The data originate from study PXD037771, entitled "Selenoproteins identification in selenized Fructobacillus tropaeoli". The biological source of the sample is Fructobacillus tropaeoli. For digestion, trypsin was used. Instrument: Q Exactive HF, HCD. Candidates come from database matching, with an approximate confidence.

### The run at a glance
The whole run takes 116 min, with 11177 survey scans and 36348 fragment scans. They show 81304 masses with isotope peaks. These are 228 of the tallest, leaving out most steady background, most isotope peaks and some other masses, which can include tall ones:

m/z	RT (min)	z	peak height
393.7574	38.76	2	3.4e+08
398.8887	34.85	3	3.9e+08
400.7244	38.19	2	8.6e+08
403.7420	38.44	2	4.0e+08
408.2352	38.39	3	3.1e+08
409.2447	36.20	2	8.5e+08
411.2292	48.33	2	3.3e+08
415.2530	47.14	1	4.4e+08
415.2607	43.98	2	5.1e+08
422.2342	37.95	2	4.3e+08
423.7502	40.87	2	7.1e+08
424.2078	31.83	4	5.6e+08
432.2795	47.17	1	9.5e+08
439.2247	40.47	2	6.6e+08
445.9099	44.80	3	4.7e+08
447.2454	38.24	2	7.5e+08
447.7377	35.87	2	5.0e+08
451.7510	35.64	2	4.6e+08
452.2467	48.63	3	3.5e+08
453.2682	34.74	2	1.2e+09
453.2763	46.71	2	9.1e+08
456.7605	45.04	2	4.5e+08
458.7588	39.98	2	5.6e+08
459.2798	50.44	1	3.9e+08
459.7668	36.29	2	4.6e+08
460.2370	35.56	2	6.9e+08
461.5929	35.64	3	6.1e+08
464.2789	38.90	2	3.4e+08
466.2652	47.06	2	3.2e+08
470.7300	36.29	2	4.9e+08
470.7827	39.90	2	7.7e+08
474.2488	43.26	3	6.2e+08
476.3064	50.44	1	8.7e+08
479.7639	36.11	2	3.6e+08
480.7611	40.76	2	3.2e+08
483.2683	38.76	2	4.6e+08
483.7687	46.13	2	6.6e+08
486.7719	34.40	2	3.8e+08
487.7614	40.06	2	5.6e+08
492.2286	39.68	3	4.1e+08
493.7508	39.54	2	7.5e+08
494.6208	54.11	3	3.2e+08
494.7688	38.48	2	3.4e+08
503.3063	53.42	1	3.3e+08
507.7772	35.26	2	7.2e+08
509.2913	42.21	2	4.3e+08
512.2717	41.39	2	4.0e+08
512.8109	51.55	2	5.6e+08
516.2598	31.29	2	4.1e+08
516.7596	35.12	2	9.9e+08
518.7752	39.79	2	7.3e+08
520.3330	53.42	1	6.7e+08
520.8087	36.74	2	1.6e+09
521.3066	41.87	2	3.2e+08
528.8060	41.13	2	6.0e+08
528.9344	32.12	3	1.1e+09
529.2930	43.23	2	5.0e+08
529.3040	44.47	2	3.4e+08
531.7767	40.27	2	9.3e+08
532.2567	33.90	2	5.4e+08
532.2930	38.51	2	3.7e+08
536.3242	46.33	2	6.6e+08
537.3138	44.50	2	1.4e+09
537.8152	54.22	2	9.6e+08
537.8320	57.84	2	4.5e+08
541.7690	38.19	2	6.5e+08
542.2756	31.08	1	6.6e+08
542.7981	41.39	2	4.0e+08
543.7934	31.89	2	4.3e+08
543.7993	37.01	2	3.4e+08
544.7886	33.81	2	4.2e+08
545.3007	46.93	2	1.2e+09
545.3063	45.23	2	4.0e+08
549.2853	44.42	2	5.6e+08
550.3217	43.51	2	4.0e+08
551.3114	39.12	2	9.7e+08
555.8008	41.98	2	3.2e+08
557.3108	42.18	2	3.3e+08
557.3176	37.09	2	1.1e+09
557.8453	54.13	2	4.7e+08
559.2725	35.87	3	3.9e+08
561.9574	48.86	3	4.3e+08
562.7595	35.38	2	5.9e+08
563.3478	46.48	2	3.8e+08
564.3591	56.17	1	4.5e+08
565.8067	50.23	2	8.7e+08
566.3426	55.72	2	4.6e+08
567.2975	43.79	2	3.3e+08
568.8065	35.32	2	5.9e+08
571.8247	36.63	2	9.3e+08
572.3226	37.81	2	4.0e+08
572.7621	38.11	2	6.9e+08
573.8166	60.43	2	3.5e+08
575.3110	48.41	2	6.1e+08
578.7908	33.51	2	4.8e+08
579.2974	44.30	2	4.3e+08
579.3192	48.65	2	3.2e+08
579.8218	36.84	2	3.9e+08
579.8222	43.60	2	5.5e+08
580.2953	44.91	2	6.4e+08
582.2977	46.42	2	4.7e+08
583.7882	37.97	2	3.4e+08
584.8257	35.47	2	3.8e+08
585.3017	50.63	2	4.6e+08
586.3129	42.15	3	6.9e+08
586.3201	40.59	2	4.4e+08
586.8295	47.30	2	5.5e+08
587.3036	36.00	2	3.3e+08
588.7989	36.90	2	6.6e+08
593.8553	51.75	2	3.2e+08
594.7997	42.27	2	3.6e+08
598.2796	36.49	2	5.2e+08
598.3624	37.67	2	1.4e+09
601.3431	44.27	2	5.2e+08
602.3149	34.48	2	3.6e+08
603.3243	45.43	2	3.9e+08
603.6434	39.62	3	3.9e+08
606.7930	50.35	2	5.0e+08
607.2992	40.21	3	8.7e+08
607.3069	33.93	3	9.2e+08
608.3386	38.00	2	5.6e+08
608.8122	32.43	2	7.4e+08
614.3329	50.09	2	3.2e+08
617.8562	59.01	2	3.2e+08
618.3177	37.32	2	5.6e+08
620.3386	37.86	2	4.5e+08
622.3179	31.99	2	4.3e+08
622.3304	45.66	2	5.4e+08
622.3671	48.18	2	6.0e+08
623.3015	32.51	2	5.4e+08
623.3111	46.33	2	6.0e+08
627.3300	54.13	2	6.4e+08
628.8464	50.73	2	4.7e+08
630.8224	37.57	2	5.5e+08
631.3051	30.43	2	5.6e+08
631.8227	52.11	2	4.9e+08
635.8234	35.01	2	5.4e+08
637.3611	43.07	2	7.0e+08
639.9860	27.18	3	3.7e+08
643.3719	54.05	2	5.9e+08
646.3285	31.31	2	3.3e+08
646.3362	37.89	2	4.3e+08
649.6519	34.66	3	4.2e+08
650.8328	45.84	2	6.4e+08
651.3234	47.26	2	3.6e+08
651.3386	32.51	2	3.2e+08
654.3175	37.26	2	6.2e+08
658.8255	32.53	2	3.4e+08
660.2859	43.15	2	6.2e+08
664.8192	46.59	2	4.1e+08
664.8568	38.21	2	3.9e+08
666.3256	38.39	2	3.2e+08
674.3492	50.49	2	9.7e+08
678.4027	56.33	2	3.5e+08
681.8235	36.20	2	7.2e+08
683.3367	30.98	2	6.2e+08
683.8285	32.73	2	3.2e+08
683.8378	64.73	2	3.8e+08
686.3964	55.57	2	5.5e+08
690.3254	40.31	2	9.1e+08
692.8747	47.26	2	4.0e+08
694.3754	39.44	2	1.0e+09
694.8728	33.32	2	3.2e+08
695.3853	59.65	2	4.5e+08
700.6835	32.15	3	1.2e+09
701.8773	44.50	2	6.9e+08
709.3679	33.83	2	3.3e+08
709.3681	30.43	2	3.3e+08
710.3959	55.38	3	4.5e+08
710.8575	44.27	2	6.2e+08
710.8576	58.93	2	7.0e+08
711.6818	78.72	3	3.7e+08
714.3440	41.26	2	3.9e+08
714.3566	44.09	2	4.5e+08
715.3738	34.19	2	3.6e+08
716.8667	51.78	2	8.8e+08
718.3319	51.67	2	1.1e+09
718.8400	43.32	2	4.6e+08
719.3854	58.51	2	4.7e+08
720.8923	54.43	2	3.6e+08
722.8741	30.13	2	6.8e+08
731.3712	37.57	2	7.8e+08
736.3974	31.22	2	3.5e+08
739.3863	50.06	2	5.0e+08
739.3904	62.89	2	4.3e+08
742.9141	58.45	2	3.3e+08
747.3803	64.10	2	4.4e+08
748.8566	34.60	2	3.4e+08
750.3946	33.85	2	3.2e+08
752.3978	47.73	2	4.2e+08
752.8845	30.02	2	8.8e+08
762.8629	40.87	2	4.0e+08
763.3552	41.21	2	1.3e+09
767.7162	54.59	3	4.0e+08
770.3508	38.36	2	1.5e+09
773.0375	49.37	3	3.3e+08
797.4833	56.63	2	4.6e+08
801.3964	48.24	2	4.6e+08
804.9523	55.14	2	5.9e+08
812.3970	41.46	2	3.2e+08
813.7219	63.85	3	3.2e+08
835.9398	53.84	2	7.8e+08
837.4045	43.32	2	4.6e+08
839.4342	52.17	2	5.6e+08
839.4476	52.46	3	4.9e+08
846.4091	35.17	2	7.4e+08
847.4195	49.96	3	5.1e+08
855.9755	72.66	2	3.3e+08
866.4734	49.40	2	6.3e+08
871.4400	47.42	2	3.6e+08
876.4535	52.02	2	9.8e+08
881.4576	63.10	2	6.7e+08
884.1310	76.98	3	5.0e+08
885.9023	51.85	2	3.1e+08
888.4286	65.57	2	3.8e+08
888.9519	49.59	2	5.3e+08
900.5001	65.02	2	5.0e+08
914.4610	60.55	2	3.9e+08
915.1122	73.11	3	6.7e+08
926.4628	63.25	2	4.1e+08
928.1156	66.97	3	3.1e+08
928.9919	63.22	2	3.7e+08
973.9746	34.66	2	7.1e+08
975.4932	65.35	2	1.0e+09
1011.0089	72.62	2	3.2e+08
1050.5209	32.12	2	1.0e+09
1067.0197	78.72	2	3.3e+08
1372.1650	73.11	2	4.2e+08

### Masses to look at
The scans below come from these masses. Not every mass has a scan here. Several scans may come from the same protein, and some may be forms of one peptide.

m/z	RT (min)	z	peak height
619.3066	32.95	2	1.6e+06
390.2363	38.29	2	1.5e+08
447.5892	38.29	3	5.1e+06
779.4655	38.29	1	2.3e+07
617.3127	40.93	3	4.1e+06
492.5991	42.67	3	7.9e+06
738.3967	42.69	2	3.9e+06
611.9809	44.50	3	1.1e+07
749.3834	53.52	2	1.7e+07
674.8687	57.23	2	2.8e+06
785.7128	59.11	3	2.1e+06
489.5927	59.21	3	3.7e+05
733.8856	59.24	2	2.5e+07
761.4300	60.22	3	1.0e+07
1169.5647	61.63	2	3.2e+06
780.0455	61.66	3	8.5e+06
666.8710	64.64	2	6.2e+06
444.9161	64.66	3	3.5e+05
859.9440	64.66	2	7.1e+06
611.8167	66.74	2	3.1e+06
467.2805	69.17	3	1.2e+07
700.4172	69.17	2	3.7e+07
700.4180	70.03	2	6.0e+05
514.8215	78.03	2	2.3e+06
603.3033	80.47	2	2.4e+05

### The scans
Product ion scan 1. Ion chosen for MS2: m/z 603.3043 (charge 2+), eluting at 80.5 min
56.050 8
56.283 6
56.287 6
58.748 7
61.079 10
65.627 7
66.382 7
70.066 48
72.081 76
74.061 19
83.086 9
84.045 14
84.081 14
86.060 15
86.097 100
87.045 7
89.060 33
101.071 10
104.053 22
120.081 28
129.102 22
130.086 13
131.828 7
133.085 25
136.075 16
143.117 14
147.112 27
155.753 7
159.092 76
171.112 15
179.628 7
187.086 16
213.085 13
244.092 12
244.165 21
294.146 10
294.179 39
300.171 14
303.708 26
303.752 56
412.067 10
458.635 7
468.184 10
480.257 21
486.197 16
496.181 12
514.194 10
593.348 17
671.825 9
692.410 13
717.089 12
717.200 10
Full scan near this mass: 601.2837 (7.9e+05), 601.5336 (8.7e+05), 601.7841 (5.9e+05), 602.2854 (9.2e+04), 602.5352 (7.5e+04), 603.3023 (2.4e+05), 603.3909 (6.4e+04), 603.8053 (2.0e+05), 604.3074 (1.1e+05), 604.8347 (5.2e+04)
Candidate: (-17.03)-QDTWVLWFK
How sure: 99%
Peak identities:
56.050 8 none
56.283 6 none
56.287 6 none
58.748 7 none
61.079 10 none
65.627 7 none
66.382 7 none
70.066 48 none
72.081 76 imm(V)
74.061 19 imm(T)
83.086 9 none
84.045 14 a1
84.081 14 imm(K-NH3)
86.060 15 none
86.097 100 imm(L/I)
87.045 7 none
89.060 33 none
101.071 10 imm(Q)
104.053 22 none
120.081 28 imm(F)
129.102 22 y1-H2O
130.086 13 y1-NH3
131.828 7 none
133.085 25 none
136.075 16 none
143.117 14 none
147.112 27 y1
155.753 7 none
159.092 76 imm(W)
171.112 15 none
179.628 7 none
187.086 16 none
213.085 13 none
244.092 12 none
244.165 21 none
294.146 10 none
294.179 39 y2
300.171 14 internal-LW
303.708 26 none
303.752 56 none
412.067 10 none
458.635 7 none
468.184 10 none
480.257 21 y3
486.197 16 a4
496.181 12 b4-H2O
514.194 10 b4
593.348 17 y4
671.825 9 none
692.410 13 y5
717.089 12 none
717.200 10 none

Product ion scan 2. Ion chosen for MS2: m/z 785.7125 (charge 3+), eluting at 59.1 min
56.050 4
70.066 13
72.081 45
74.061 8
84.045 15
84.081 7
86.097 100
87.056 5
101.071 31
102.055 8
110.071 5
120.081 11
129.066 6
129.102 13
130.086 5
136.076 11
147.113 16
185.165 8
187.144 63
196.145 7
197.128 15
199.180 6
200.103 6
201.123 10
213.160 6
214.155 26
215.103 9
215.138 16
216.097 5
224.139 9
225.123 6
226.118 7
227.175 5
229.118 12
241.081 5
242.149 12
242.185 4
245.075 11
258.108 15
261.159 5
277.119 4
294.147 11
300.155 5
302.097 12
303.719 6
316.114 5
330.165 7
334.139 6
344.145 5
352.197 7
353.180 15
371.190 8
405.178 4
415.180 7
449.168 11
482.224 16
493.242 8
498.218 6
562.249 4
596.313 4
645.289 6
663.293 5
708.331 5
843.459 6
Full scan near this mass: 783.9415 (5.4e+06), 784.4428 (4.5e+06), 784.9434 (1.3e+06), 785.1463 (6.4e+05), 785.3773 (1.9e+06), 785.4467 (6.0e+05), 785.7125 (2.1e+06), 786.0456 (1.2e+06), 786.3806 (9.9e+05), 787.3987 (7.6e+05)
Candidate: TLDDAFIIVDEAQNTTNAQM(+15.99)K isolated at M+1
How sure: 90%
Peak identities:
56.050 4 none
70.066 13 none
72.081 45 imm(V)
74.061 8 y1 2+
84.045 15 imm(E-H2O)
84.081 7 imm(K-NH3)
86.097 100 imm(L/I)
87.056 5 imm(N)
101.071 31 imm(Q)
102.055 8 imm(E)
110.071 5 none
120.081 11 imm(F)
129.066 6 none
129.102 13 y1-H2O
130.086 5 y1-NH3
136.076 11 none
147.113 16 y1
185.165 8 internal-IV-CO
187.144 63 a2
196.145 7 none
197.128 15 b2-H2O
199.180 6 internal-II-CO
200.103 6 internal-AQ
201.123 10 internal-LD-CO
213.160 6 internal-IV
214.155 26 none
215.103 9 internal-VD
215.138 16 b2
216.097 5 internal-NT
224.139 9 none
225.123 6 none
226.118 7 none
227.175 5 internal-II
229.118 12 internal-LD
241.081 5 none
242.149 12 none
242.185 4 none
245.075 11 internal-DE
258.108 15 none
261.159 5 internal-FI
277.119 4 y2-NH3
294.147 11 y2
300.155 5 none
302.097 12 internal-DDA
303.719 6 none
316.114 5 internal-DEA
330.165 7 b3
334.139 6 internal-DAF
344.145 5 internal-LDD
352.197 7 none
353.180 15 none
371.190 8 none
405.178 4 y3-NH3
415.180 7 internal-LDDA
449.168 11 internal-DDAF
482.224 16 none
493.242 8 y4
498.218 6 b5-H2O
562.249 4 none
596.313 4 none
645.289 6 b6-H2O
663.293 5 b6
708.331 5 y6
843.459 6 none

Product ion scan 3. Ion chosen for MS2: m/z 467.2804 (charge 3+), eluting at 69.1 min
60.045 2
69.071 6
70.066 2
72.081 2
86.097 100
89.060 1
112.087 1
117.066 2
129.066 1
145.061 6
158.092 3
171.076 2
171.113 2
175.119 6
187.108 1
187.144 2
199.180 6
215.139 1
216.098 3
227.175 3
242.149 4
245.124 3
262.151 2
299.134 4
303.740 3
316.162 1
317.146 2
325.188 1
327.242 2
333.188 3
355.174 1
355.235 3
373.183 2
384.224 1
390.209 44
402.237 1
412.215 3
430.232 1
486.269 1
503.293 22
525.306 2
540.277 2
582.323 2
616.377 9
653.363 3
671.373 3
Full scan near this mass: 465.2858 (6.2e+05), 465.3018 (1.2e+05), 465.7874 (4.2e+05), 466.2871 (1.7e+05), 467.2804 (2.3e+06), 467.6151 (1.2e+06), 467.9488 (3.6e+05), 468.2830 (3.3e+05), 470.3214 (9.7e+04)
Candidate: SGATILGAIILGASR
How sure: 99%
Peak identities:
60.045 2 a1
69.071 6 none
70.066 2 none
72.081 2 none
86.097 100 imm(L/I)
89.060 1 none
112.087 1 imm(R-NH3)
117.066 2 a2
129.066 1 internal-GA
145.061 6 b2
158.092 3 y1-NH3
171.076 2 none
171.113 2 internal-LG
175.119 6 y1
187.108 1 none
187.144 2 internal-TI-CO
199.180 6 internal-IL-CO
215.139 1 internal-TI
216.098 3 b3
227.175 3 internal-IL
242.149 4 internal-LGA
245.124 3 y2-NH3
262.151 2 y2
299.134 4 b4-H2O
303.740 3 none
316.162 1 y3-NH3
317.146 2 b4
325.188 1 none
327.242 2 none
333.188 3 y3
355.174 1 none
355.235 3 internal-ILGA
373.183 2 y4-NH3
384.224 1 none
390.209 44 y4
402.237 1 a5
412.215 3 b5-H2O
430.232 1 b5
486.269 1 y5-NH3
503.293 22 y5
525.306 2 b6-H2O
540.277 2 none
582.323 2 b7-H2O
616.377 9 y6
653.363 3 b8-H2O
671.373 3 b8

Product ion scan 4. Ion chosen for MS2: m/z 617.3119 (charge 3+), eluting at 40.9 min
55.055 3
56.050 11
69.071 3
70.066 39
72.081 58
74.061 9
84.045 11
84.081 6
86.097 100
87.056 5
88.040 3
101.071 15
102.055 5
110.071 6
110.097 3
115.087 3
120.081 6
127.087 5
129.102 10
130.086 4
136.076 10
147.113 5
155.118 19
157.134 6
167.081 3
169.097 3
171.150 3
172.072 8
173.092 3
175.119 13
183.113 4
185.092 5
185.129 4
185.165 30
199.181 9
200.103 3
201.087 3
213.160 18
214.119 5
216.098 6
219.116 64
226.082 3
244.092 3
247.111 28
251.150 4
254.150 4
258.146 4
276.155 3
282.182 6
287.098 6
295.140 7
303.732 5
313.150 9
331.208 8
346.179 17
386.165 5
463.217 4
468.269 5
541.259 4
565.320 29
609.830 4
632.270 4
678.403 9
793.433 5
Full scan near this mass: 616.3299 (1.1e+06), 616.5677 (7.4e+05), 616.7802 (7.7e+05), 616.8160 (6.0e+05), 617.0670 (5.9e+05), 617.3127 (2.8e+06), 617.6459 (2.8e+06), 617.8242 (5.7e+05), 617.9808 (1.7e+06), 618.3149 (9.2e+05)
Candidate: M(+15.99)VVNGDPSQIDLPHGVR
How sure: 99%
Peak identities:
55.055 3 none
56.050 11 none
69.071 3 none
70.066 39 imm(P)
72.081 58 imm(V)
74.061 9 none
84.045 11 imm(Q-NH3)
84.081 6 none
86.097 100 imm(L/I)
87.056 5 imm(N)
88.040 3 imm(D)
101.071 15 imm(Q)
102.055 5 none
110.071 6 imm(H)
110.097 3 none
115.087 3 none
120.081 6 none
127.087 5 none
129.102 10 none
130.086 4 none
136.076 10 none
147.113 5 none
155.118 19 none
157.134 6 none
167.081 3 internal-PS-H2O
169.097 3 none
171.150 3 none
172.072 8 internal-NG
173.092 3 none
175.119 13 y1
183.113 4 b2-CH4SO
185.092 5 internal-PS
185.129 4 none
185.165 30 none
199.181 9 none
200.103 3 none
201.087 3 none
213.160 18 none
214.119 5 internal-VN
216.098 6 internal-SQ
219.116 64 a2
226.082 3 none
244.092 3 none
247.111 28 b2
251.150 4 none
254.150 4 none
258.146 4 none
276.155 3 none
282.182 6 b3-CH4SO
287.098 6 internal-NGD
295.140 7 internal-PSQ-H2O
303.732 5 none
313.150 9 internal-PSQ
331.208 8 y3
346.179 17 b3
386.165 5 internal-VNGD
463.217 4 none
468.269 5 y4
541.259 4 internal-PSQID
565.320 29 y5
609.830 4 y11 2+
632.270 4 b6
678.403 9 y6
793.433 5 y7

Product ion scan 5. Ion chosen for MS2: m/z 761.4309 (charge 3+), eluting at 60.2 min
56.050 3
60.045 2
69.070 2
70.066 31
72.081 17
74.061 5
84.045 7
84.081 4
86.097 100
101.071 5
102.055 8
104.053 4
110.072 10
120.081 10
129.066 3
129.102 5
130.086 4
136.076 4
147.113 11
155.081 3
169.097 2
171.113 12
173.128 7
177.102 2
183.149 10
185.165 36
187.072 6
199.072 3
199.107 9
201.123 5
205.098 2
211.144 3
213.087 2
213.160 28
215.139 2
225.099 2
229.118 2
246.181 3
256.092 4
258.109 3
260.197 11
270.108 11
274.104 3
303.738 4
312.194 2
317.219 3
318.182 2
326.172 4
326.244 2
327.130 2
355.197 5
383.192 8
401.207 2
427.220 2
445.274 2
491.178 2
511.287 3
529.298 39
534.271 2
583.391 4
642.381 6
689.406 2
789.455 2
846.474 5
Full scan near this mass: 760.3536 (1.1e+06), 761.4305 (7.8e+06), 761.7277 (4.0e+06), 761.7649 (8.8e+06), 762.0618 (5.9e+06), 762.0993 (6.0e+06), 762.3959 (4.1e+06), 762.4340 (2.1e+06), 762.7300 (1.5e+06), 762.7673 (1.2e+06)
Candidate: IVITRPAVEAGESLGFLPGDLK
How sure: 90%
Peak identities:
56.050 3 none
60.045 2 imm(S)
69.070 2 none
70.066 31 imm(P)
72.081 17 imm(V)
74.061 5 y1 2+
84.045 7 imm(E-H2O)
84.081 4 imm(K-NH3)
86.097 100 imm(L/I)
101.071 5 internal-AG-CO
102.055 8 imm(E)
104.053 4 none
110.072 10 none
120.081 10 imm(F)
129.066 3 internal-AG
129.102 5 y1-H2O
130.086 4 y1-NH3
136.076 4 none
147.113 11 y1
155.081 3 internal-PG
169.097 2 internal-PA
171.113 12 internal-AV
173.128 7 internal-SL-CO
177.102 2 internal-GF-CO
183.149 10 internal-LP-CO
185.165 36 a2
187.072 6 internal-GE
199.072 3 none
199.107 9 none
201.123 5 internal-SL
205.098 2 internal-GF
211.144 3 internal-LP
213.087 2 none
213.160 28 b2
215.139 2 internal-IT
225.099 2 none
229.118 2 internal-VE
246.181 3 none
256.092 4 internal-GES-H2O
258.109 3 internal-EAG
260.197 11 y2
270.108 11 internal-PGD
274.104 3 internal-GES
303.738 4 none
312.194 2 none
317.219 3 none
318.182 2 internal-LGF
326.172 4 none
326.244 2 b3
327.130 2 none
355.197 5 none
383.192 8 internal-LPGD
401.207 2 none
427.220 2 none
445.274 2 none
491.178 2 none
511.287 3 y5-H2O
529.298 39 y5
534.271 2 none
583.391 4 b5
642.381 6 y6
689.406 2 none
789.455 2 y7
846.474 5 y8

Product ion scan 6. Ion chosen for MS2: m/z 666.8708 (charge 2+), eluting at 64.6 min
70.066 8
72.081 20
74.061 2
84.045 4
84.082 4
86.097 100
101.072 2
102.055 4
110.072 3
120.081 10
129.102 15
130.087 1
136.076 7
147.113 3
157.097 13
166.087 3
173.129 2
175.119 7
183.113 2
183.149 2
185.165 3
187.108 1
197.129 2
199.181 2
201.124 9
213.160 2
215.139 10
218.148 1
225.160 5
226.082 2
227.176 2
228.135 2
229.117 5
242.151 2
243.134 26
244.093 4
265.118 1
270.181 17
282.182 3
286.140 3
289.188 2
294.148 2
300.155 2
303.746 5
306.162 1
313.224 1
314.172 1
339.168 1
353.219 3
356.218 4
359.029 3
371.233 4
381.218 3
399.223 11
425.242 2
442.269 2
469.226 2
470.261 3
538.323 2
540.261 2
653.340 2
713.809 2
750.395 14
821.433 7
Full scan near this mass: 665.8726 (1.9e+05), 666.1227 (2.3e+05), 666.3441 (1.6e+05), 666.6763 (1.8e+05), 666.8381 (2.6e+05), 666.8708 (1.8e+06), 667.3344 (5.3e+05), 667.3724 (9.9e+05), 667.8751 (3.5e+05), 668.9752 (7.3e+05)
Candidate: GVLEIAPLAYMR
How sure: 99%
Peak identities:
70.066 8 imm(P)
72.081 20 imm(V)
74.061 2 none
84.045 4 imm(E-H2O)
84.082 4 none
86.097 100 imm(L/I)
101.072 2 none
102.055 4 imm(E)
110.072 3 none
120.081 10 none
129.102 15 a2
130.087 1 none
136.076 7 imm(Y)
147.113 3 none
157.097 13 b2
166.087 3 none
173.129 2 none
175.119 7 y1
183.113 2 none
183.149 2 none
185.165 3 internal-VL-CO
187.108 1 none
197.129 2 none
199.181 2 none
201.124 9 none
213.160 2 internal-VL
215.139 10 internal-LE-CO
218.148 1 none
225.160 5 none
226.082 2 none
227.176 2 none
228.135 2 none
229.117 5 none
242.151 2 none
243.134 26 internal-LE
244.093 4 none
265.118 1 none
270.181 17 b3
282.182 3 internal-IAP
286.140 3 none
289.188 2 none
294.148 2 none
300.155 2 none
303.746 5 none
306.162 1 y2
313.224 1 none
314.172 1 internal-EIA
339.168 1 none
353.219 3 internal-APLA
356.218 4 internal-LEI
359.029 3 none
371.233 4 none
381.218 3 b4-H2O
399.223 11 b4
425.242 2 none
442.269 2 none
469.226 2 y3
470.261 3 none
538.323 2 none
540.261 2 y4
653.340 2 y5
713.809 2 none
750.395 14 y6
821.433 7 y7

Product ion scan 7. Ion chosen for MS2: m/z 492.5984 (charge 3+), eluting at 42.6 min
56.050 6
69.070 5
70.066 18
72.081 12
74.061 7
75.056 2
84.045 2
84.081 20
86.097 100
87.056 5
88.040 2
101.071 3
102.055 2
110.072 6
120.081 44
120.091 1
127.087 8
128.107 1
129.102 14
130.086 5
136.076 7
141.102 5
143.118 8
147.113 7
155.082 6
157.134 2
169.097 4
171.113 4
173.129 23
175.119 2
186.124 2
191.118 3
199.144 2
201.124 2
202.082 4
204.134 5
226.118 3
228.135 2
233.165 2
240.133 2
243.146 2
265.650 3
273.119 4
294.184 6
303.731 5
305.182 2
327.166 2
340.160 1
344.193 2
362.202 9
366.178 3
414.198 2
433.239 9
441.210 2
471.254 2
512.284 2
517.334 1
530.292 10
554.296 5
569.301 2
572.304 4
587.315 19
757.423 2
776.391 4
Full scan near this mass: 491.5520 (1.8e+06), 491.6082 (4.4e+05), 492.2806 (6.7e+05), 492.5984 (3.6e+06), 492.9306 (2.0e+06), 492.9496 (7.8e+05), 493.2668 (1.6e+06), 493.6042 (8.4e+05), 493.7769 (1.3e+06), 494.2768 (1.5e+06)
Candidate: KNDLTFGIGPAGTGK
How sure: 99%
Peak identities:
56.050 6 none
69.070 5 none
70.066 18 imm(P)
72.081 12 none
74.061 7 y1 2+
75.056 2 none
84.045 2 none
84.081 20 imm(K-NH3)
86.097 100 imm(L/I)
87.056 5 imm(N)
88.040 2 imm(D)
101.071 3 none
102.055 2 none
110.072 6 none
120.081 44 imm(F)
120.091 1 none
127.087 8 internal-GP-CO
128.107 1 none
129.102 14 y1-H2O
130.086 5 y1-NH3
136.076 7 none
141.102 5 internal-PA-CO
143.118 8 internal-GI-CO
147.113 7 y1
155.082 6 internal-GP
157.134 2 none
169.097 4 internal-PA
171.113 4 internal-GI
173.129 23 none
175.119 2 none
186.124 2 y2-H2O
191.118 3 none
199.144 2 none
201.124 2 none
202.082 4 none
204.134 5 y2
226.118 3 b2-NH3
228.135 2 internal-GIG
233.165 2 none
240.133 2 none
243.146 2 b2
265.650 3 y6 2+
273.119 4 none
294.184 6 none
303.731 5 none
305.182 2 y3
327.166 2 internal-PAGT
340.160 1 b3-H2O
344.193 2 y4-H2O
362.202 9 y4
366.178 3 none
414.198 2 none
433.239 9 y5
441.210 2 none
471.254 2 b4
512.284 2 y6-H2O
517.334 1 none
530.292 10 y6
554.296 5 b5-H2O
569.301 2 y7-H2O
572.304 4 b5
587.315 19 y7
757.423 2 y9
776.391 4 b7

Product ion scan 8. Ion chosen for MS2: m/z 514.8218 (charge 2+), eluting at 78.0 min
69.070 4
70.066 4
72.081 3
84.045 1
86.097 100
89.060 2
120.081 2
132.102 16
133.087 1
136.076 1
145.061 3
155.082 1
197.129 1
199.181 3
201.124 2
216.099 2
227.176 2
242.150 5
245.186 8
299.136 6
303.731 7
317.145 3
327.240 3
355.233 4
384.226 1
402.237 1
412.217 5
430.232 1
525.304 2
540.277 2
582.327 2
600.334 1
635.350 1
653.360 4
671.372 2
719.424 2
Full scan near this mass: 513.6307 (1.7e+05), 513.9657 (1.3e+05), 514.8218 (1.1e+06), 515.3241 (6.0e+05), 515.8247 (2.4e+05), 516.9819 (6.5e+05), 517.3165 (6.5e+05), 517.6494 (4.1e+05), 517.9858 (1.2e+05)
Relative to scan 3, the neutral mass is about 371.19 Da lighter. Recurring here: scan 3's b2, b3, b4, b5 and b8. Shifted by that mass: scan 3's y5 to 132.102 (y1 here), y6 to 245.186 (y2 here).
Candidate: SGATILGAIIL
How sure: 99%
Peak identities:
69.070 4 none
70.066 4 none
72.081 3 none
84.045 1 none
86.097 100 imm(L/I)
89.060 2 none
120.081 2 none
132.102 16 y1
133.087 1 none
136.076 1 none
145.061 3 b2
155.082 1 none
197.129 1 none
199.181 3 none
201.124 2 none
216.099 2 b3
227.176 2 y2-H2O
242.150 5 internal-LGA
245.186 8 y2
299.136 6 b4-H2O
303.731 7 none
317.145 3 b4
327.240 3 none
355.233 4 internal-ILGA
384.226 1 none
402.237 1 a5
412.217 5 b5-H2O
430.232 1 b5
525.304 2 b6-H2O
540.277 2 none
582.327 2 b7-H2O
600.334 1 b7
635.350 1 none
653.360 4 b8-H2O
671.372 2 b8
719.424 2 none

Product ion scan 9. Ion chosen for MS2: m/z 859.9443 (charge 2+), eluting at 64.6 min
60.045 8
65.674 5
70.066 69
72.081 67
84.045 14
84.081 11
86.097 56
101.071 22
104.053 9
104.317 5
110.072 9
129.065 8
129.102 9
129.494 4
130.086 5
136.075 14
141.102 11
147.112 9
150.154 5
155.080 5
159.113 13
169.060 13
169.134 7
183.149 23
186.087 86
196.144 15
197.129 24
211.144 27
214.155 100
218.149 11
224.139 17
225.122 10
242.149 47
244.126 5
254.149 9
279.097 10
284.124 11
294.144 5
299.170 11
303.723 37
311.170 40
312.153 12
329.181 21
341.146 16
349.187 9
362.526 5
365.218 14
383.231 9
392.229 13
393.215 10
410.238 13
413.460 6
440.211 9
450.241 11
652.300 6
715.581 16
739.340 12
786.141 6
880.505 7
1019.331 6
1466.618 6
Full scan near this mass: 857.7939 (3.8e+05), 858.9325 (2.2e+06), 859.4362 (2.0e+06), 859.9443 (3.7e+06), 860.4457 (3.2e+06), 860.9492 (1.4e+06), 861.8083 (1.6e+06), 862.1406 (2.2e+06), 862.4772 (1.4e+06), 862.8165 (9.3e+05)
Candidate: QISVGPADVISAMTMAK
How sure: 90%
Peak identities:
60.045 8 imm(S)
65.674 5 none
70.066 69 imm(P)
72.081 67 imm(V)
84.045 14 imm(Q-NH3)
84.081 11 imm(K-NH3)
86.097 56 imm(L/I)
101.071 22 a1
104.053 9 imm(M)
104.317 5 none
110.072 9 none
129.065 8 none
129.102 9 y1-H2O
129.494 4 none
130.086 5 y1-NH3
136.075 14 none
141.102 11 none
147.112 9 y1
150.154 5 none
155.080 5 internal-GP
159.113 13 none
169.060 13 none
169.134 7 none
183.149 23 none
186.087 86 none
196.144 15 none
197.129 24 none
211.144 27 none
214.155 100 a2
218.149 11 y2
224.139 17 b2-H2O
225.122 10 b2-NH3
242.149 47 b2
244.126 5 internal-SVG
254.149 9 internal-VGP
279.097 10 none
284.124 11 internal-PAD
294.144 5 none
299.170 11 none
303.723 37 none
311.170 40 b3-H2O
312.153 12 b3-NH3
329.181 21 b3
341.146 16 internal-GPAD
349.187 9 y3
362.526 5 none
365.218 14 none
383.231 9 none
392.229 13 none
393.215 10 none
410.238 13 b4-H2O
413.460 6 none
440.211 9 none
450.241 11 y4
652.300 6 none
715.581 16 none
739.340 12 y7
786.141 6 none
880.505 7 none
1019.331 6 none
1466.618 6 none

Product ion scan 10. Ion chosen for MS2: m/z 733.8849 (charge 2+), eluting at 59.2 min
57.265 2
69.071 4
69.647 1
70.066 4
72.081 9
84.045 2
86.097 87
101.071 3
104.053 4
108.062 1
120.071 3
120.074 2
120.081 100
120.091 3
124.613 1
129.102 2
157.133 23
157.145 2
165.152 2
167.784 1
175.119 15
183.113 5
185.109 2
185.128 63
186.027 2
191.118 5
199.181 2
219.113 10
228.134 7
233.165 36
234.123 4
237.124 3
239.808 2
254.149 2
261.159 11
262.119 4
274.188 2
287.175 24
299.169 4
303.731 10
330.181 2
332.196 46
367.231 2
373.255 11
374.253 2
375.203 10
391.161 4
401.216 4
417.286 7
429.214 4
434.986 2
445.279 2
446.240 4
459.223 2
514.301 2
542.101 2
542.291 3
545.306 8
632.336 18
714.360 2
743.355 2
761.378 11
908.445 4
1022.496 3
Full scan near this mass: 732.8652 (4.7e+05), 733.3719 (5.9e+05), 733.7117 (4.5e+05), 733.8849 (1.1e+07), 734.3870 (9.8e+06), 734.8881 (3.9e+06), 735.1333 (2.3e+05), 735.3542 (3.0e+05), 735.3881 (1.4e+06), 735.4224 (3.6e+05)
Candidate: IAFINFESGDVVR
How sure: 99%
Peak identities:
57.265 2 none
69.071 4 none
69.647 1 none
70.066 4 none
72.081 9 imm(V)
84.045 2 imm(E-H2O)
86.097 87 imm(L/I)
101.071 3 none
104.053 4 none
108.062 1 none
120.071 3 none
120.074 2 none
120.081 100 imm(F)
120.091 3 none
124.613 1 none
129.102 2 none
157.133 23 a2
157.145 2 none
165.152 2 none
167.784 1 none
175.119 15 y1
183.113 5 none
185.109 2 none
185.128 63 b2
186.027 2 none
191.118 5 internal-AF-CO
199.181 2 none
219.113 10 internal-AF
228.134 7 internal-IN
233.165 36 internal-FI-CO
234.123 4 internal-NF-CO
237.124 3 none
239.808 2 none
254.149 2 none
261.159 11 internal-FI
262.119 4 internal-NF
274.188 2 y2
287.175 24 none
299.169 4 none
303.731 10 none
330.181 2 none
332.196 46 b3
367.231 2 none
373.255 11 y3
374.253 2 none
375.203 10 internal-FIN
391.161 4 internal-NFE
401.216 4 none
417.286 7 a4
429.214 4 none
434.986 2 none
445.279 2 b4
446.240 4 internal-AFIN
459.223 2 none
514.301 2 none
542.101 2 none
542.291 3 b5-NH3
545.306 8 y5
632.336 18 y6
714.360 2 none
743.355 2 none
761.378 11 y7
908.445 4 y8
1022.496 3 y9

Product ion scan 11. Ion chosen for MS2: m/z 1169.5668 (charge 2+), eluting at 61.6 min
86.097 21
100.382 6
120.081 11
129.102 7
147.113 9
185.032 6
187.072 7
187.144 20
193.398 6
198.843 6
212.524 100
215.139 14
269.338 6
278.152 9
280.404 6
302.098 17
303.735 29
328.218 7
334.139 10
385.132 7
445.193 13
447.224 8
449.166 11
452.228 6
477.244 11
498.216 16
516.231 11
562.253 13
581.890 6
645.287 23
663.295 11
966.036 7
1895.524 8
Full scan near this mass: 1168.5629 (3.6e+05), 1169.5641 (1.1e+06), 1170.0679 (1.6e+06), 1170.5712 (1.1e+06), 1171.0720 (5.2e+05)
Candidate: TLDDAFIIVDEAQNTTNAQMK
How sure: 90%
Peak identities:
86.097 21 imm(L/I)
100.382 6 none
120.081 11 imm(F)
129.102 7 y1-H2O
147.113 9 y1
185.032 6 none
187.072 7 none
187.144 20 a2
193.398 6 none
198.843 6 none
212.524 100 none
215.139 14 b2
269.338 6 none
278.152 9 y2
280.404 6 none
302.098 17 internal-DDA
303.735 29 none
328.218 7 none
334.139 10 internal-DAF
385.132 7 none
445.193 13 b4
447.224 8 internal-DAFI
449.166 11 internal-DDAF
452.228 6 none
477.244 11 y4
498.216 16 b5-H2O
516.231 11 b5
562.253 13 none
581.890 6 none
645.287 23 b6-H2O
663.295 11 b6
966.036 7 none
1895.524 8 none

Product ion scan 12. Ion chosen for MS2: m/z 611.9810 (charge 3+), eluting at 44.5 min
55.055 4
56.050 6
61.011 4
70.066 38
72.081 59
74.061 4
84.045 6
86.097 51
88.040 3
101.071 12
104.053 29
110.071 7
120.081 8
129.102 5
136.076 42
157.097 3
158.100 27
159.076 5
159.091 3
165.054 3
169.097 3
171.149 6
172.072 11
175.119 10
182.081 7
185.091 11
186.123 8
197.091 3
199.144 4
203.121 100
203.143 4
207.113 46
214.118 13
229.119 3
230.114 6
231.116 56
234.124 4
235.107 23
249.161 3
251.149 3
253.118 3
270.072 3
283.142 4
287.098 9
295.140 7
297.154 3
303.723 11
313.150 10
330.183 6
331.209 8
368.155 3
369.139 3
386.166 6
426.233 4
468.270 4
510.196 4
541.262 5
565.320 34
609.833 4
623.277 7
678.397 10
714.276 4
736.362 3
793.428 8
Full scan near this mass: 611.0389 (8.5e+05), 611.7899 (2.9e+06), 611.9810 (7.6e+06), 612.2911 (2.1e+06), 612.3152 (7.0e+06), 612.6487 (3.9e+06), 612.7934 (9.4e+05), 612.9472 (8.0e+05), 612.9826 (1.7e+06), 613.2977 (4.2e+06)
Compared with scan 4, this peptide measures about 15.99 Da lighter. The peaks in common include that scan's y1, y3, y4, y5, y7 and y11 2+. Shifted by that mass: that scan's b2 to 231.116, b3 to 330.183.
Candidate: MVVNGDPSQIDLPHGVR
How sure: 99%
Peak identities:
55.055 4 none
56.050 6 none
61.011 4 none
70.066 38 imm(P)
72.081 59 imm(V)
74.061 4 none
84.045 6 imm(Q-NH3)
86.097 51 imm(L/I)
88.040 3 imm(D)
101.071 12 imm(Q)
104.053 29 imm(M)
110.071 7 imm(H)
120.081 8 none
129.102 5 internal-GV-CO
136.076 42 none
157.097 3 internal-GV
158.100 27 none
159.076 5 none
159.091 3 none
165.054 3 none
169.097 3 none
171.149 6 internal-VV-CO
172.072 11 internal-NG
175.119 10 y1
182.081 7 none
185.091 11 internal-PS
186.123 8 internal-VN-CO
197.091 3 none
199.144 4 internal-VV
203.121 100 a2
203.143 4 none
207.113 46 none
214.118 13 internal-VN
229.119 3 internal-ID
230.114 6 none
231.116 56 b2
234.124 4 none
235.107 23 none
249.161 3 none
251.149 3 none
253.118 3 none
270.072 3 none
283.142 4 none
287.098 9 internal-NGD
295.140 7 internal-PSQ-H2O
297.154 3 none
303.723 11 none
313.150 10 internal-PSQ
330.183 6 b3
331.209 8 y3
368.155 3 none
369.139 3 none
386.166 6 internal-VNGD
426.233 4 internal-PSQI
468.270 4 y4
510.196 4 none
541.262 5 internal-PSQID
565.320 34 y5
609.833 4 y11 2+
623.277 7 none
678.397 10 none
714.276 4 none
736.362 3 none
793.428 8 y7

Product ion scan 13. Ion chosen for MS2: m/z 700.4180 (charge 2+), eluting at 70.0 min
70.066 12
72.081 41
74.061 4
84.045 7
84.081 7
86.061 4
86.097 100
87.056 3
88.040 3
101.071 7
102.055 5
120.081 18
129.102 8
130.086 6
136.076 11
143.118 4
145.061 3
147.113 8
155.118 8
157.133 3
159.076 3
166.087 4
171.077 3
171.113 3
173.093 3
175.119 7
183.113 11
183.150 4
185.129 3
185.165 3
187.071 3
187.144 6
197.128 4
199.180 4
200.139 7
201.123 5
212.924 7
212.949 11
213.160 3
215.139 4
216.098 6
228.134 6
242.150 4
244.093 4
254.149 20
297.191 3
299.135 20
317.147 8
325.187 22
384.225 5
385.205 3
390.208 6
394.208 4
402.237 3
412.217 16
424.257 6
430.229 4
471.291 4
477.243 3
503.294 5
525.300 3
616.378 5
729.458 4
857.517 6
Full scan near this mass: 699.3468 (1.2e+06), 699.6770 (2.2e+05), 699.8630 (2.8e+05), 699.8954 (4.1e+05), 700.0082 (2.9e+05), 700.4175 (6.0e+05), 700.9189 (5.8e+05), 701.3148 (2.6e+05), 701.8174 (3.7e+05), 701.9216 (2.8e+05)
The same neutral mass as scan 3, in a different charge state. Shared peaks include scan 3's b2, b3, b4, b5, y1, y4, y5 and y6.
Candidate: SGATILGAIILGASR
How sure: 99%
Peak identities:
70.066 12 none
72.081 41 none
74.061 4 imm(T)
84.045 7 none
84.081 7 none
86.061 4 none
86.097 100 imm(L/I)
87.056 3 none
88.040 3 none
101.071 7 none
102.055 5 none
120.081 18 none
129.102 8 none
130.086 6 none
136.076 11 none
143.118 4 none
145.061 3 b2
147.113 8 none
155.118 8 none
157.133 3 none
159.076 3 none
166.087 4 none
171.077 3 none
171.113 3 none
173.093 3 none
175.119 7 y1
183.113 11 none
183.150 4 none
185.129 3 none
185.165 3 none
187.071 3 none
187.144 6 none
197.128 4 none
199.180 4 none
200.139 7 none
201.123 5 none
212.924 7 none
212.949 11 none
213.160 3 none
215.139 4 none
216.098 6 b3
228.134 6 none
242.150 4 internal-LGA
244.093 4 none
254.149 20 none
297.191 3 none
299.135 20 b4-H2O
317.147 8 b4
325.187 22 none
384.225 5 none
385.205 3 none
390.208 6 y4
394.208 4 none
402.237 3 a5
412.217 16 b5-H2O
424.257 6 none
430.229 4 b5
471.291 4 none
477.243 3 none
503.294 5 y5
525.300 3 b6-H2O
616.378 5 y6
729.458 4 y7
857.517 6 y9

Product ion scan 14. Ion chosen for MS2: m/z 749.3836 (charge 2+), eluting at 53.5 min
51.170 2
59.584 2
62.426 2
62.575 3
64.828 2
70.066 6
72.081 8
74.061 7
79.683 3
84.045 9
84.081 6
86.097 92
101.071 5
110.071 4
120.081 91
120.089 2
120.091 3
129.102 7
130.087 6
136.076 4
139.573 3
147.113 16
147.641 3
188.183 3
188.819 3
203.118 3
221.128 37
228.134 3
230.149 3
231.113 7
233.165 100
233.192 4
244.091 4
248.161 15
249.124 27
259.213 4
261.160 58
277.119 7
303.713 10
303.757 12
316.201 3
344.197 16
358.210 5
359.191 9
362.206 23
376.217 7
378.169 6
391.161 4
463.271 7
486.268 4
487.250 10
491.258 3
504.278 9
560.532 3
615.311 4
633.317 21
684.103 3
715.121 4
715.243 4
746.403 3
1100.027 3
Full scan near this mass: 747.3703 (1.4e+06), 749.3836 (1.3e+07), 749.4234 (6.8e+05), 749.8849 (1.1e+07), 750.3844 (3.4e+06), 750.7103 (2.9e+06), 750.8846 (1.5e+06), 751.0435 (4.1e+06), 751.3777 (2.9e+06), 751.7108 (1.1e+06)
Candidate: LFTFENIEQQTK
How sure: 99%
Peak identities:
51.170 2 none
59.584 2 none
62.426 2 none
62.575 3 none
64.828 2 none
70.066 6 none
72.081 8 none
74.061 7 imm(T)
79.683 3 none
84.045 9 imm(E-H2O)
84.081 6 imm(K-NH3)
86.097 92 imm(L/I)
101.071 5 imm(Q)
110.071 4 none
120.081 91 imm(F)
120.089 2 none
120.091 3 none
129.102 7 y1-H2O
130.087 6 y1-NH3
136.076 4 none
139.573 3 none
147.113 16 y1
147.641 3 none
188.183 3 none
188.819 3 none
203.118 3 none
221.128 37 internal-FT-CO
228.134 3 internal-NI
230.149 3 y2-H2O
231.113 7 internal-FT-H2O
233.165 100 a2
233.192 4 none
244.091 4 internal-EN
248.161 15 y2
249.124 27 internal-FT
259.213 4 none
261.160 58 b2
277.119 7 internal-FE
303.713 10 none
303.757 12 none
316.201 3 none
344.197 16 b3-H2O
358.210 5 y3-H2O
359.191 9 y3-NH3
362.206 23 b3
376.217 7 y3
378.169 6 none
391.161 4 internal-FEN
463.271 7 none
486.268 4 y4-H2O
487.250 10 y4-NH3
491.258 3 b4-H2O
504.278 9 y4
560.532 3 none
615.311 4 y5-H2O
633.317 21 y5
684.103 3 none
715.121 4 none
715.243 4 none
746.403 3 y6
1100.027 3 none

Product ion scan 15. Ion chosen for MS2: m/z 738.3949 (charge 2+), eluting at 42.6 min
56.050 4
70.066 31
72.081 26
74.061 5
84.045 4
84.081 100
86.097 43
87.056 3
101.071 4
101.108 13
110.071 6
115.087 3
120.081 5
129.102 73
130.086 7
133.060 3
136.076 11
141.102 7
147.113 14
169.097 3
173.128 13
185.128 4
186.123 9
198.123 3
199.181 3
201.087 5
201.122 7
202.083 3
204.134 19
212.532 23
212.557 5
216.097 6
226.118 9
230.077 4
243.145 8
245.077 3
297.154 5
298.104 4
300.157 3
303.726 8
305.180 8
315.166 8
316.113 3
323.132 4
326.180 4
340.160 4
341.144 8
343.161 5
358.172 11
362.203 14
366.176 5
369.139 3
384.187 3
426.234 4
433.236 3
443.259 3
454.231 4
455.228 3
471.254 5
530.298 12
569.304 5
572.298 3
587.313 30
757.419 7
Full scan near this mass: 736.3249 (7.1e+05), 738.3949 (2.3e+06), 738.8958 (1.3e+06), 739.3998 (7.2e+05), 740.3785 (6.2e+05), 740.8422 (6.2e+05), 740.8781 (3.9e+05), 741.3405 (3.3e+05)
The same neutral mass as scan 7, in a different charge state and at about the same time. Recurring here: that scan's y1, y2, y3, y4, y5, y6, y7 and y9.
Candidate: KNDLTFGIGPAGTGK
How sure: 99%
Peak identities:
56.050 4 none
70.066 31 imm(P)
72.081 26 none
74.061 5 imm(T)
84.045 4 none
84.081 100 imm(K-NH3)
86.097 43 imm(L/I)
87.056 3 imm(N)
101.071 4 none
101.108 13 a1
110.071 6 none
115.087 3 none
120.081 5 imm(F)
129.102 73 y1-H2O
130.086 7 y1-NH3
133.060 3 none
136.076 11 none
141.102 7 none
147.113 14 y1
169.097 3 none
173.128 13 none
185.128 4 none
186.123 9 y2-H2O
198.123 3 none
199.181 3 none
201.087 5 none
201.122 7 none
202.083 3 none
204.134 19 y2
212.532 23 none
212.557 5 none
216.097 6 internal-GTG
226.118 9 b2-NH3
230.077 4 none
243.145 8 b2
245.077 3 none
297.154 5 none
298.104 4 none
300.157 3 none
303.726 8 none
305.180 8 y3
315.166 8 none
316.113 3 none
323.132 4 none
326.180 4 none
340.160 4 b3-H2O
341.144 8 b3-NH3
343.161 5 internal-NDL
358.172 11 b3
362.203 14 y4
366.176 5 none
369.139 3 none
384.187 3 internal-PAGTG
426.234 4 none
433.236 3 y5
443.259 3 a4
454.231 4 b4-NH3
455.228 3 none
471.254 5 b4
530.298 12 y6
569.304 5 y7-H2O
572.298 3 b5
587.313 30 y7
757.419 7 y9

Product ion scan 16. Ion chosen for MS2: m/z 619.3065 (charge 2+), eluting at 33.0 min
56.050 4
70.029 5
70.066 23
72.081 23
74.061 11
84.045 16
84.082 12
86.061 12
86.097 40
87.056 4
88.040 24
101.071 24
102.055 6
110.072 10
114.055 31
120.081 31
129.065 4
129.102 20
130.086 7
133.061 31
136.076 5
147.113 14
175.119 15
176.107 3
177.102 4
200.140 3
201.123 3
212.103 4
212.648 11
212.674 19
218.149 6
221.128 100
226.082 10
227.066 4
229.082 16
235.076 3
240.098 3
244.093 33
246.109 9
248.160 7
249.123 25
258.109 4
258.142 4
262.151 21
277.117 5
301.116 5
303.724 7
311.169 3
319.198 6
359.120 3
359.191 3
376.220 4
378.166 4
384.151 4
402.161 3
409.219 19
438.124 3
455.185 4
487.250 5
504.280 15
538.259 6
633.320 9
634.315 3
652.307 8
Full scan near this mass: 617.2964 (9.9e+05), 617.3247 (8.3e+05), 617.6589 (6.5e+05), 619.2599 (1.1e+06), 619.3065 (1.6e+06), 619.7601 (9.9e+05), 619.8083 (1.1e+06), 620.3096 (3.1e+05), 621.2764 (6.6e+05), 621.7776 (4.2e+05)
Against scan 14, this peptide measures about 260.15 Da lighter. The peaks in common include that scan's y1, y2, y3, y4 and y5.
Candidate: TFENIEQQTK
How sure: 95%
Peak identities:
56.050 4 none
70.029 5 none
70.066 23 none
72.081 23 none
74.061 11 a1
84.045 16 imm(E-H2O)
84.082 12 imm(K-NH3)
86.061 12 none
86.097 40 imm(L/I)
87.056 4 imm(N)
88.040 24 none
101.071 24 imm(Q)
102.055 6 imm(E)
110.072 10 none
114.055 31 none
120.081 31 imm(F)
129.065 4 none
129.102 20 y1-H2O
130.086 7 y1-NH3
133.061 31 none
136.076 5 none
147.113 14 y1
175.119 15 none
176.107 3 none
177.102 4 none
200.140 3 none
201.123 3 none
212.103 4 none
212.648 11 none
212.674 19 none
218.149 6 none
221.128 100 a2
226.082 10 none
227.066 4 none
229.082 16 none
235.076 3 none
240.098 3 none
244.093 33 none
246.109 9 none
248.160 7 y2
249.123 25 b2
258.109 4 none
258.142 4 none
262.151 21 none
277.117 5 none
301.116 5 none
303.724 7 none
311.169 3 none
319.198 6 none
359.120 3 none
359.191 3 y3-NH3
376.220 4 y3
378.166 4 b3
384.151 4 none
402.161 3 none
409.219 19 none
438.124 3 none
455.185 4 none
487.250 5 y4-NH3
504.280 15 y4
538.259 6 none
633.320 9 y5
634.315 3 none
652.307 8 none

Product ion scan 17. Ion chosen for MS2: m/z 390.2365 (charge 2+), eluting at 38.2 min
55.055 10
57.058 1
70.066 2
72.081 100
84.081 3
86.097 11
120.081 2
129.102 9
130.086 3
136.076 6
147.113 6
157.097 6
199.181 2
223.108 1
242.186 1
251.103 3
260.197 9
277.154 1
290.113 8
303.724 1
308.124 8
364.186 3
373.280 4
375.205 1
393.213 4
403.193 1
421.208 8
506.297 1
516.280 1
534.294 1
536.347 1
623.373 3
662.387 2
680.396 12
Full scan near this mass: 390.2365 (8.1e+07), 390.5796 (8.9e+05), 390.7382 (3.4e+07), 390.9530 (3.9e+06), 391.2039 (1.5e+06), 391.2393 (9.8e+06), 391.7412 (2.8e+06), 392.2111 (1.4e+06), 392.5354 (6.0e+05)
Candidate: VGSYLLK
How sure: 99%
Peak identities:
55.055 10 none
57.058 1 none
70.066 2 none
72.081 100 imm(V)
84.081 3 imm(K-NH3)
86.097 11 imm(L/I)
120.081 2 none
129.102 9 a2
130.086 3 y1-NH3
136.076 6 imm(Y)
147.113 6 y1
157.097 6 b2
199.181 2 none
223.108 1 internal-SY-CO
242.186 1 y2-H2O
251.103 3 internal-SY
260.197 9 y2
277.154 1 internal-YL
290.113 8 internal-GSY-H2O
303.724 1 none
308.124 8 internal-GSY
364.186 3 internal-SYL
373.280 4 y3
375.205 1 none
393.213 4 none
403.193 1 none
421.208 8 internal-GSYL
506.297 1 none
516.280 1 none
534.294 1 none
536.347 1 y4
623.373 3 y5
662.387 2 y6-H2O
680.396 12 y6

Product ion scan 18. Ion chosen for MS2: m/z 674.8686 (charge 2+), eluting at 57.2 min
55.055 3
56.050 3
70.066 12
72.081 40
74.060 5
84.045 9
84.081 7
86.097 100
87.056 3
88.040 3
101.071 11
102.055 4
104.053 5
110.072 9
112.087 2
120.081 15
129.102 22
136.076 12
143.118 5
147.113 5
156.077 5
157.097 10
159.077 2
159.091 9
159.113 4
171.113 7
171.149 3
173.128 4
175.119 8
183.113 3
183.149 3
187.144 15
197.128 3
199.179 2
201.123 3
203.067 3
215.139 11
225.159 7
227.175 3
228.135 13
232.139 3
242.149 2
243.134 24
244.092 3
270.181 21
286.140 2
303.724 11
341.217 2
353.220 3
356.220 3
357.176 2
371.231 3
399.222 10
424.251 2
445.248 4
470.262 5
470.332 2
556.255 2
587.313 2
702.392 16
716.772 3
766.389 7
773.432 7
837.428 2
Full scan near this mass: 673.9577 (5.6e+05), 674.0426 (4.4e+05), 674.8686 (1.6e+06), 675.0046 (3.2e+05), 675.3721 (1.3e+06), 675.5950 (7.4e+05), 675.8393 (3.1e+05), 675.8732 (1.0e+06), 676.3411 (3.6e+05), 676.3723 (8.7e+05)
Compared with scan 6, this peptide measures about 16.00 Da heavier. Shared peaks include scan 6's b2, b3, b4 and y1. Shifted by that mass: scan 6's y4 to 556.255, y6 to 766.389, y7 to 837.428.
Candidate: GVLEIAPLAYM(+15.99)R
How sure: 99%
Peak identities:
55.055 3 none
56.050 3 none
70.066 12 imm(P)
72.081 40 imm(V)
74.060 5 none
84.045 9 imm(E-H2O)
84.081 7 none
86.097 100 imm(L/I)
87.056 3 none
88.040 3 none
101.071 11 none
102.055 4 imm(E)
104.053 5 imm(M)
110.072 9 none
112.087 2 imm(R-NH3)
120.081 15 none
129.102 22 a2
136.076 12 imm(Y)
143.118 5 none
147.113 5 none
156.077 5 none
157.097 10 b2
159.077 2 none
159.091 9 none
159.113 4 none
171.113 7 none
171.149 3 none
173.128 4 none
175.119 8 y1
183.113 3 none
183.149 3 none
187.144 15 none
197.128 3 none
199.179 2 none
201.123 3 none
203.067 3 none
215.139 11 internal-LE-CO
225.159 7 none
227.175 3 none
228.135 13 none
232.139 3 none
242.149 2 none
243.134 24 internal-LE
244.092 3 none
270.181 21 b3
286.140 2 none
303.724 11 none
341.217 2 none
353.220 3 internal-APLA
356.220 3 internal-LEI
357.176 2 none
371.231 3 a4
399.222 10 b4
424.251 2 none
445.248 4 none
470.262 5 none
470.332 2 none
556.255 2 y4
587.313 2 none
702.392 16 y6-CH4SO
716.772 3 none
766.389 7 y6
773.432 7 y7-CH4SO
837.428 2 y7

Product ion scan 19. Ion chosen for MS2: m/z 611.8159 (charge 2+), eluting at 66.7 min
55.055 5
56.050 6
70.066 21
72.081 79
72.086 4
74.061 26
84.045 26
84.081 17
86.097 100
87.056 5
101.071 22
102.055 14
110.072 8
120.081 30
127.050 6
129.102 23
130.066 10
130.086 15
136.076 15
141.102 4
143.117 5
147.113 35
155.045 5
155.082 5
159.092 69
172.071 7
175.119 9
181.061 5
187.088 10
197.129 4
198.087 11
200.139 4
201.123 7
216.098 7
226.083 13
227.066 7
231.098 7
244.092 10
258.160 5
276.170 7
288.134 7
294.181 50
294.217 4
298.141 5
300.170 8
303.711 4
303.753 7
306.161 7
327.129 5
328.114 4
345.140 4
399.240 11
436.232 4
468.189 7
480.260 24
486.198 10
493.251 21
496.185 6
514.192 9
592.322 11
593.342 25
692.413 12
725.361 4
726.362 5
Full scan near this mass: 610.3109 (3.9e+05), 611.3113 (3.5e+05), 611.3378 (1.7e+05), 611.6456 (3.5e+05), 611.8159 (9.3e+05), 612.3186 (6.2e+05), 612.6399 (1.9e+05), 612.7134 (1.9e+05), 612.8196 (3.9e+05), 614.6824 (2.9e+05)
Against scan 1, this peptide measures about 17.02 Da heavier. Shared peaks include scan 1's y1, y2, y3, y4 and y5.
Candidate: QDTWVLWFK
How sure: 99%
Peak identities:
55.055 5 none
56.050 6 none
70.066 21 none
72.081 79 imm(V)
72.086 4 none
74.061 26 imm(T)
84.045 26 imm(Q-NH3)
84.081 17 imm(K-NH3)
86.097 100 imm(L/I)
87.056 5 none
101.071 22 a1
102.055 14 none
110.072 8 none
120.081 30 imm(F)
127.050 6 none
129.102 23 y1-H2O
130.066 10 none
130.086 15 y1-NH3
136.076 15 none
141.102 4 none
143.117 5 none
147.113 35 y1
155.045 5 none
155.082 5 none
159.092 69 imm(W)
172.071 7 none
175.119 9 none
181.061 5 none
187.088 10 none
197.129 4 none
198.087 11 none
200.139 4 none
201.123 7 none
216.098 7 a2
226.083 13 b2-H2O
227.066 7 b2-NH3
231.098 7 none
244.092 10 b2
258.160 5 none
276.170 7 y2-H2O
288.134 7 internal-TW
294.181 50 y2
294.217 4 none
298.141 5 none
300.170 8 internal-LW
303.711 4 none
303.753 7 none
306.161 7 none
327.129 5 b3-H2O
328.114 4 b3-NH3
345.140 4 b3
399.240 11 internal-WVL
436.232 4 none
468.189 7 none
480.260 24 y3
486.198 10 none
493.251 21 none
496.185 6 none
514.192 9 b4-NH3
592.322 11 none
593.342 25 y4
692.413 12 y5
725.361 4 b6-H2O
726.362 5 none

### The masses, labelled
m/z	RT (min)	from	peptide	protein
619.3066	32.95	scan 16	TFENIEQQTK	PhoH-like protein (A0ABN9YQ55)
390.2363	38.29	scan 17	VGSYLLK	uppP
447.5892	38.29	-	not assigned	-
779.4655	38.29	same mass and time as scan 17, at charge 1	VGSYLLK	uppP
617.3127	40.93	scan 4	M(+15.99)VVNGDPSQIDLPHGVR	PhoH-like protein (A0ABN9YQ55)
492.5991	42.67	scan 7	KNDLTFGIGPAGTGK	PhoH-like protein (A0ABN9YQ55)
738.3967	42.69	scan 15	KNDLTFGIGPAGTGK	PhoH-like protein (A0ABN9YQ55)
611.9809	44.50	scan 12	MVVNGDPSQIDLPHGVR	PhoH-like protein (A0ABN9YQ55)
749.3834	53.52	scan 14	LFTFENIEQQTK	PhoH-like protein (A0ABN9YQ55)
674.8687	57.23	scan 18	GVLEIAPLAYM(+15.99)R	PhoH-like protein (A0ABN9YQ55)
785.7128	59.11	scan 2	TLDDAFIIVDEAQNTTNAQM(+15.99)K isolated at M+1	PhoH-like protein (A0ABN9YQ55)
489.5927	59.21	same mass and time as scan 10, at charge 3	IAFINFESGDVVR	PhoH-like protein (A0ABN9YQ55)
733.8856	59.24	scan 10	IAFINFESGDVVR	PhoH-like protein (A0ABN9YQ55)
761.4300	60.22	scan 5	IVITRPAVEAGESLGFLPGDLK	PhoH-like protein (A0ABN9YQ55)
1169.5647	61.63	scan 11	TLDDAFIIVDEAQNTTNAQMK	PhoH-like protein (A0ABN9YQ55)
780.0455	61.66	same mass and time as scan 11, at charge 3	TLDDAFIIVDEAQNTTNAQMK	PhoH-like protein (A0ABN9YQ55)
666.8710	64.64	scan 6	GVLEIAPLAYMR	PhoH-like protein (A0ABN9YQ55)
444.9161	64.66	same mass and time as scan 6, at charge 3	GVLEIAPLAYMR	PhoH-like protein (A0ABN9YQ55)
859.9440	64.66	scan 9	QISVGPADVISAMTMAK	PhoH-like protein (A0ABN9YQ55)
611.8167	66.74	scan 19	QDTWVLWFK	uppP
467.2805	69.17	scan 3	SGATILGAIILGASR	uppP
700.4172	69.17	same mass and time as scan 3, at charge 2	SGATILGAIILGASR	uppP
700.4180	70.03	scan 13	SGATILGAIILGASR	uppP
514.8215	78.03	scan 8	SGATILGAIIL	uppP
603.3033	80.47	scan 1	(-17.03)-QDTWVLWFK	uppP

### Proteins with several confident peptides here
- Scans 1, 3, 8, 13, 17 and 19: 4 peptides of Undecaprenyl-diphosphatase (uppP, A0ABN9YV69). These scans cover residues 80-88, 171-185 and 208-214 of its 273 residues.
- Scans 2, 4, 5, 6, 7, 9, 10, 11, 12, 14, 15, 16 and 18: 9 peptides of PhoH-like protein (R53137_KAKDMLNK_00663, A0ABN9YQ55). These scans cover residues 8-19, 72-88, 128-142, 162-183, 213-224, 227-247, 259-275 and 291-303 of its 333 residues.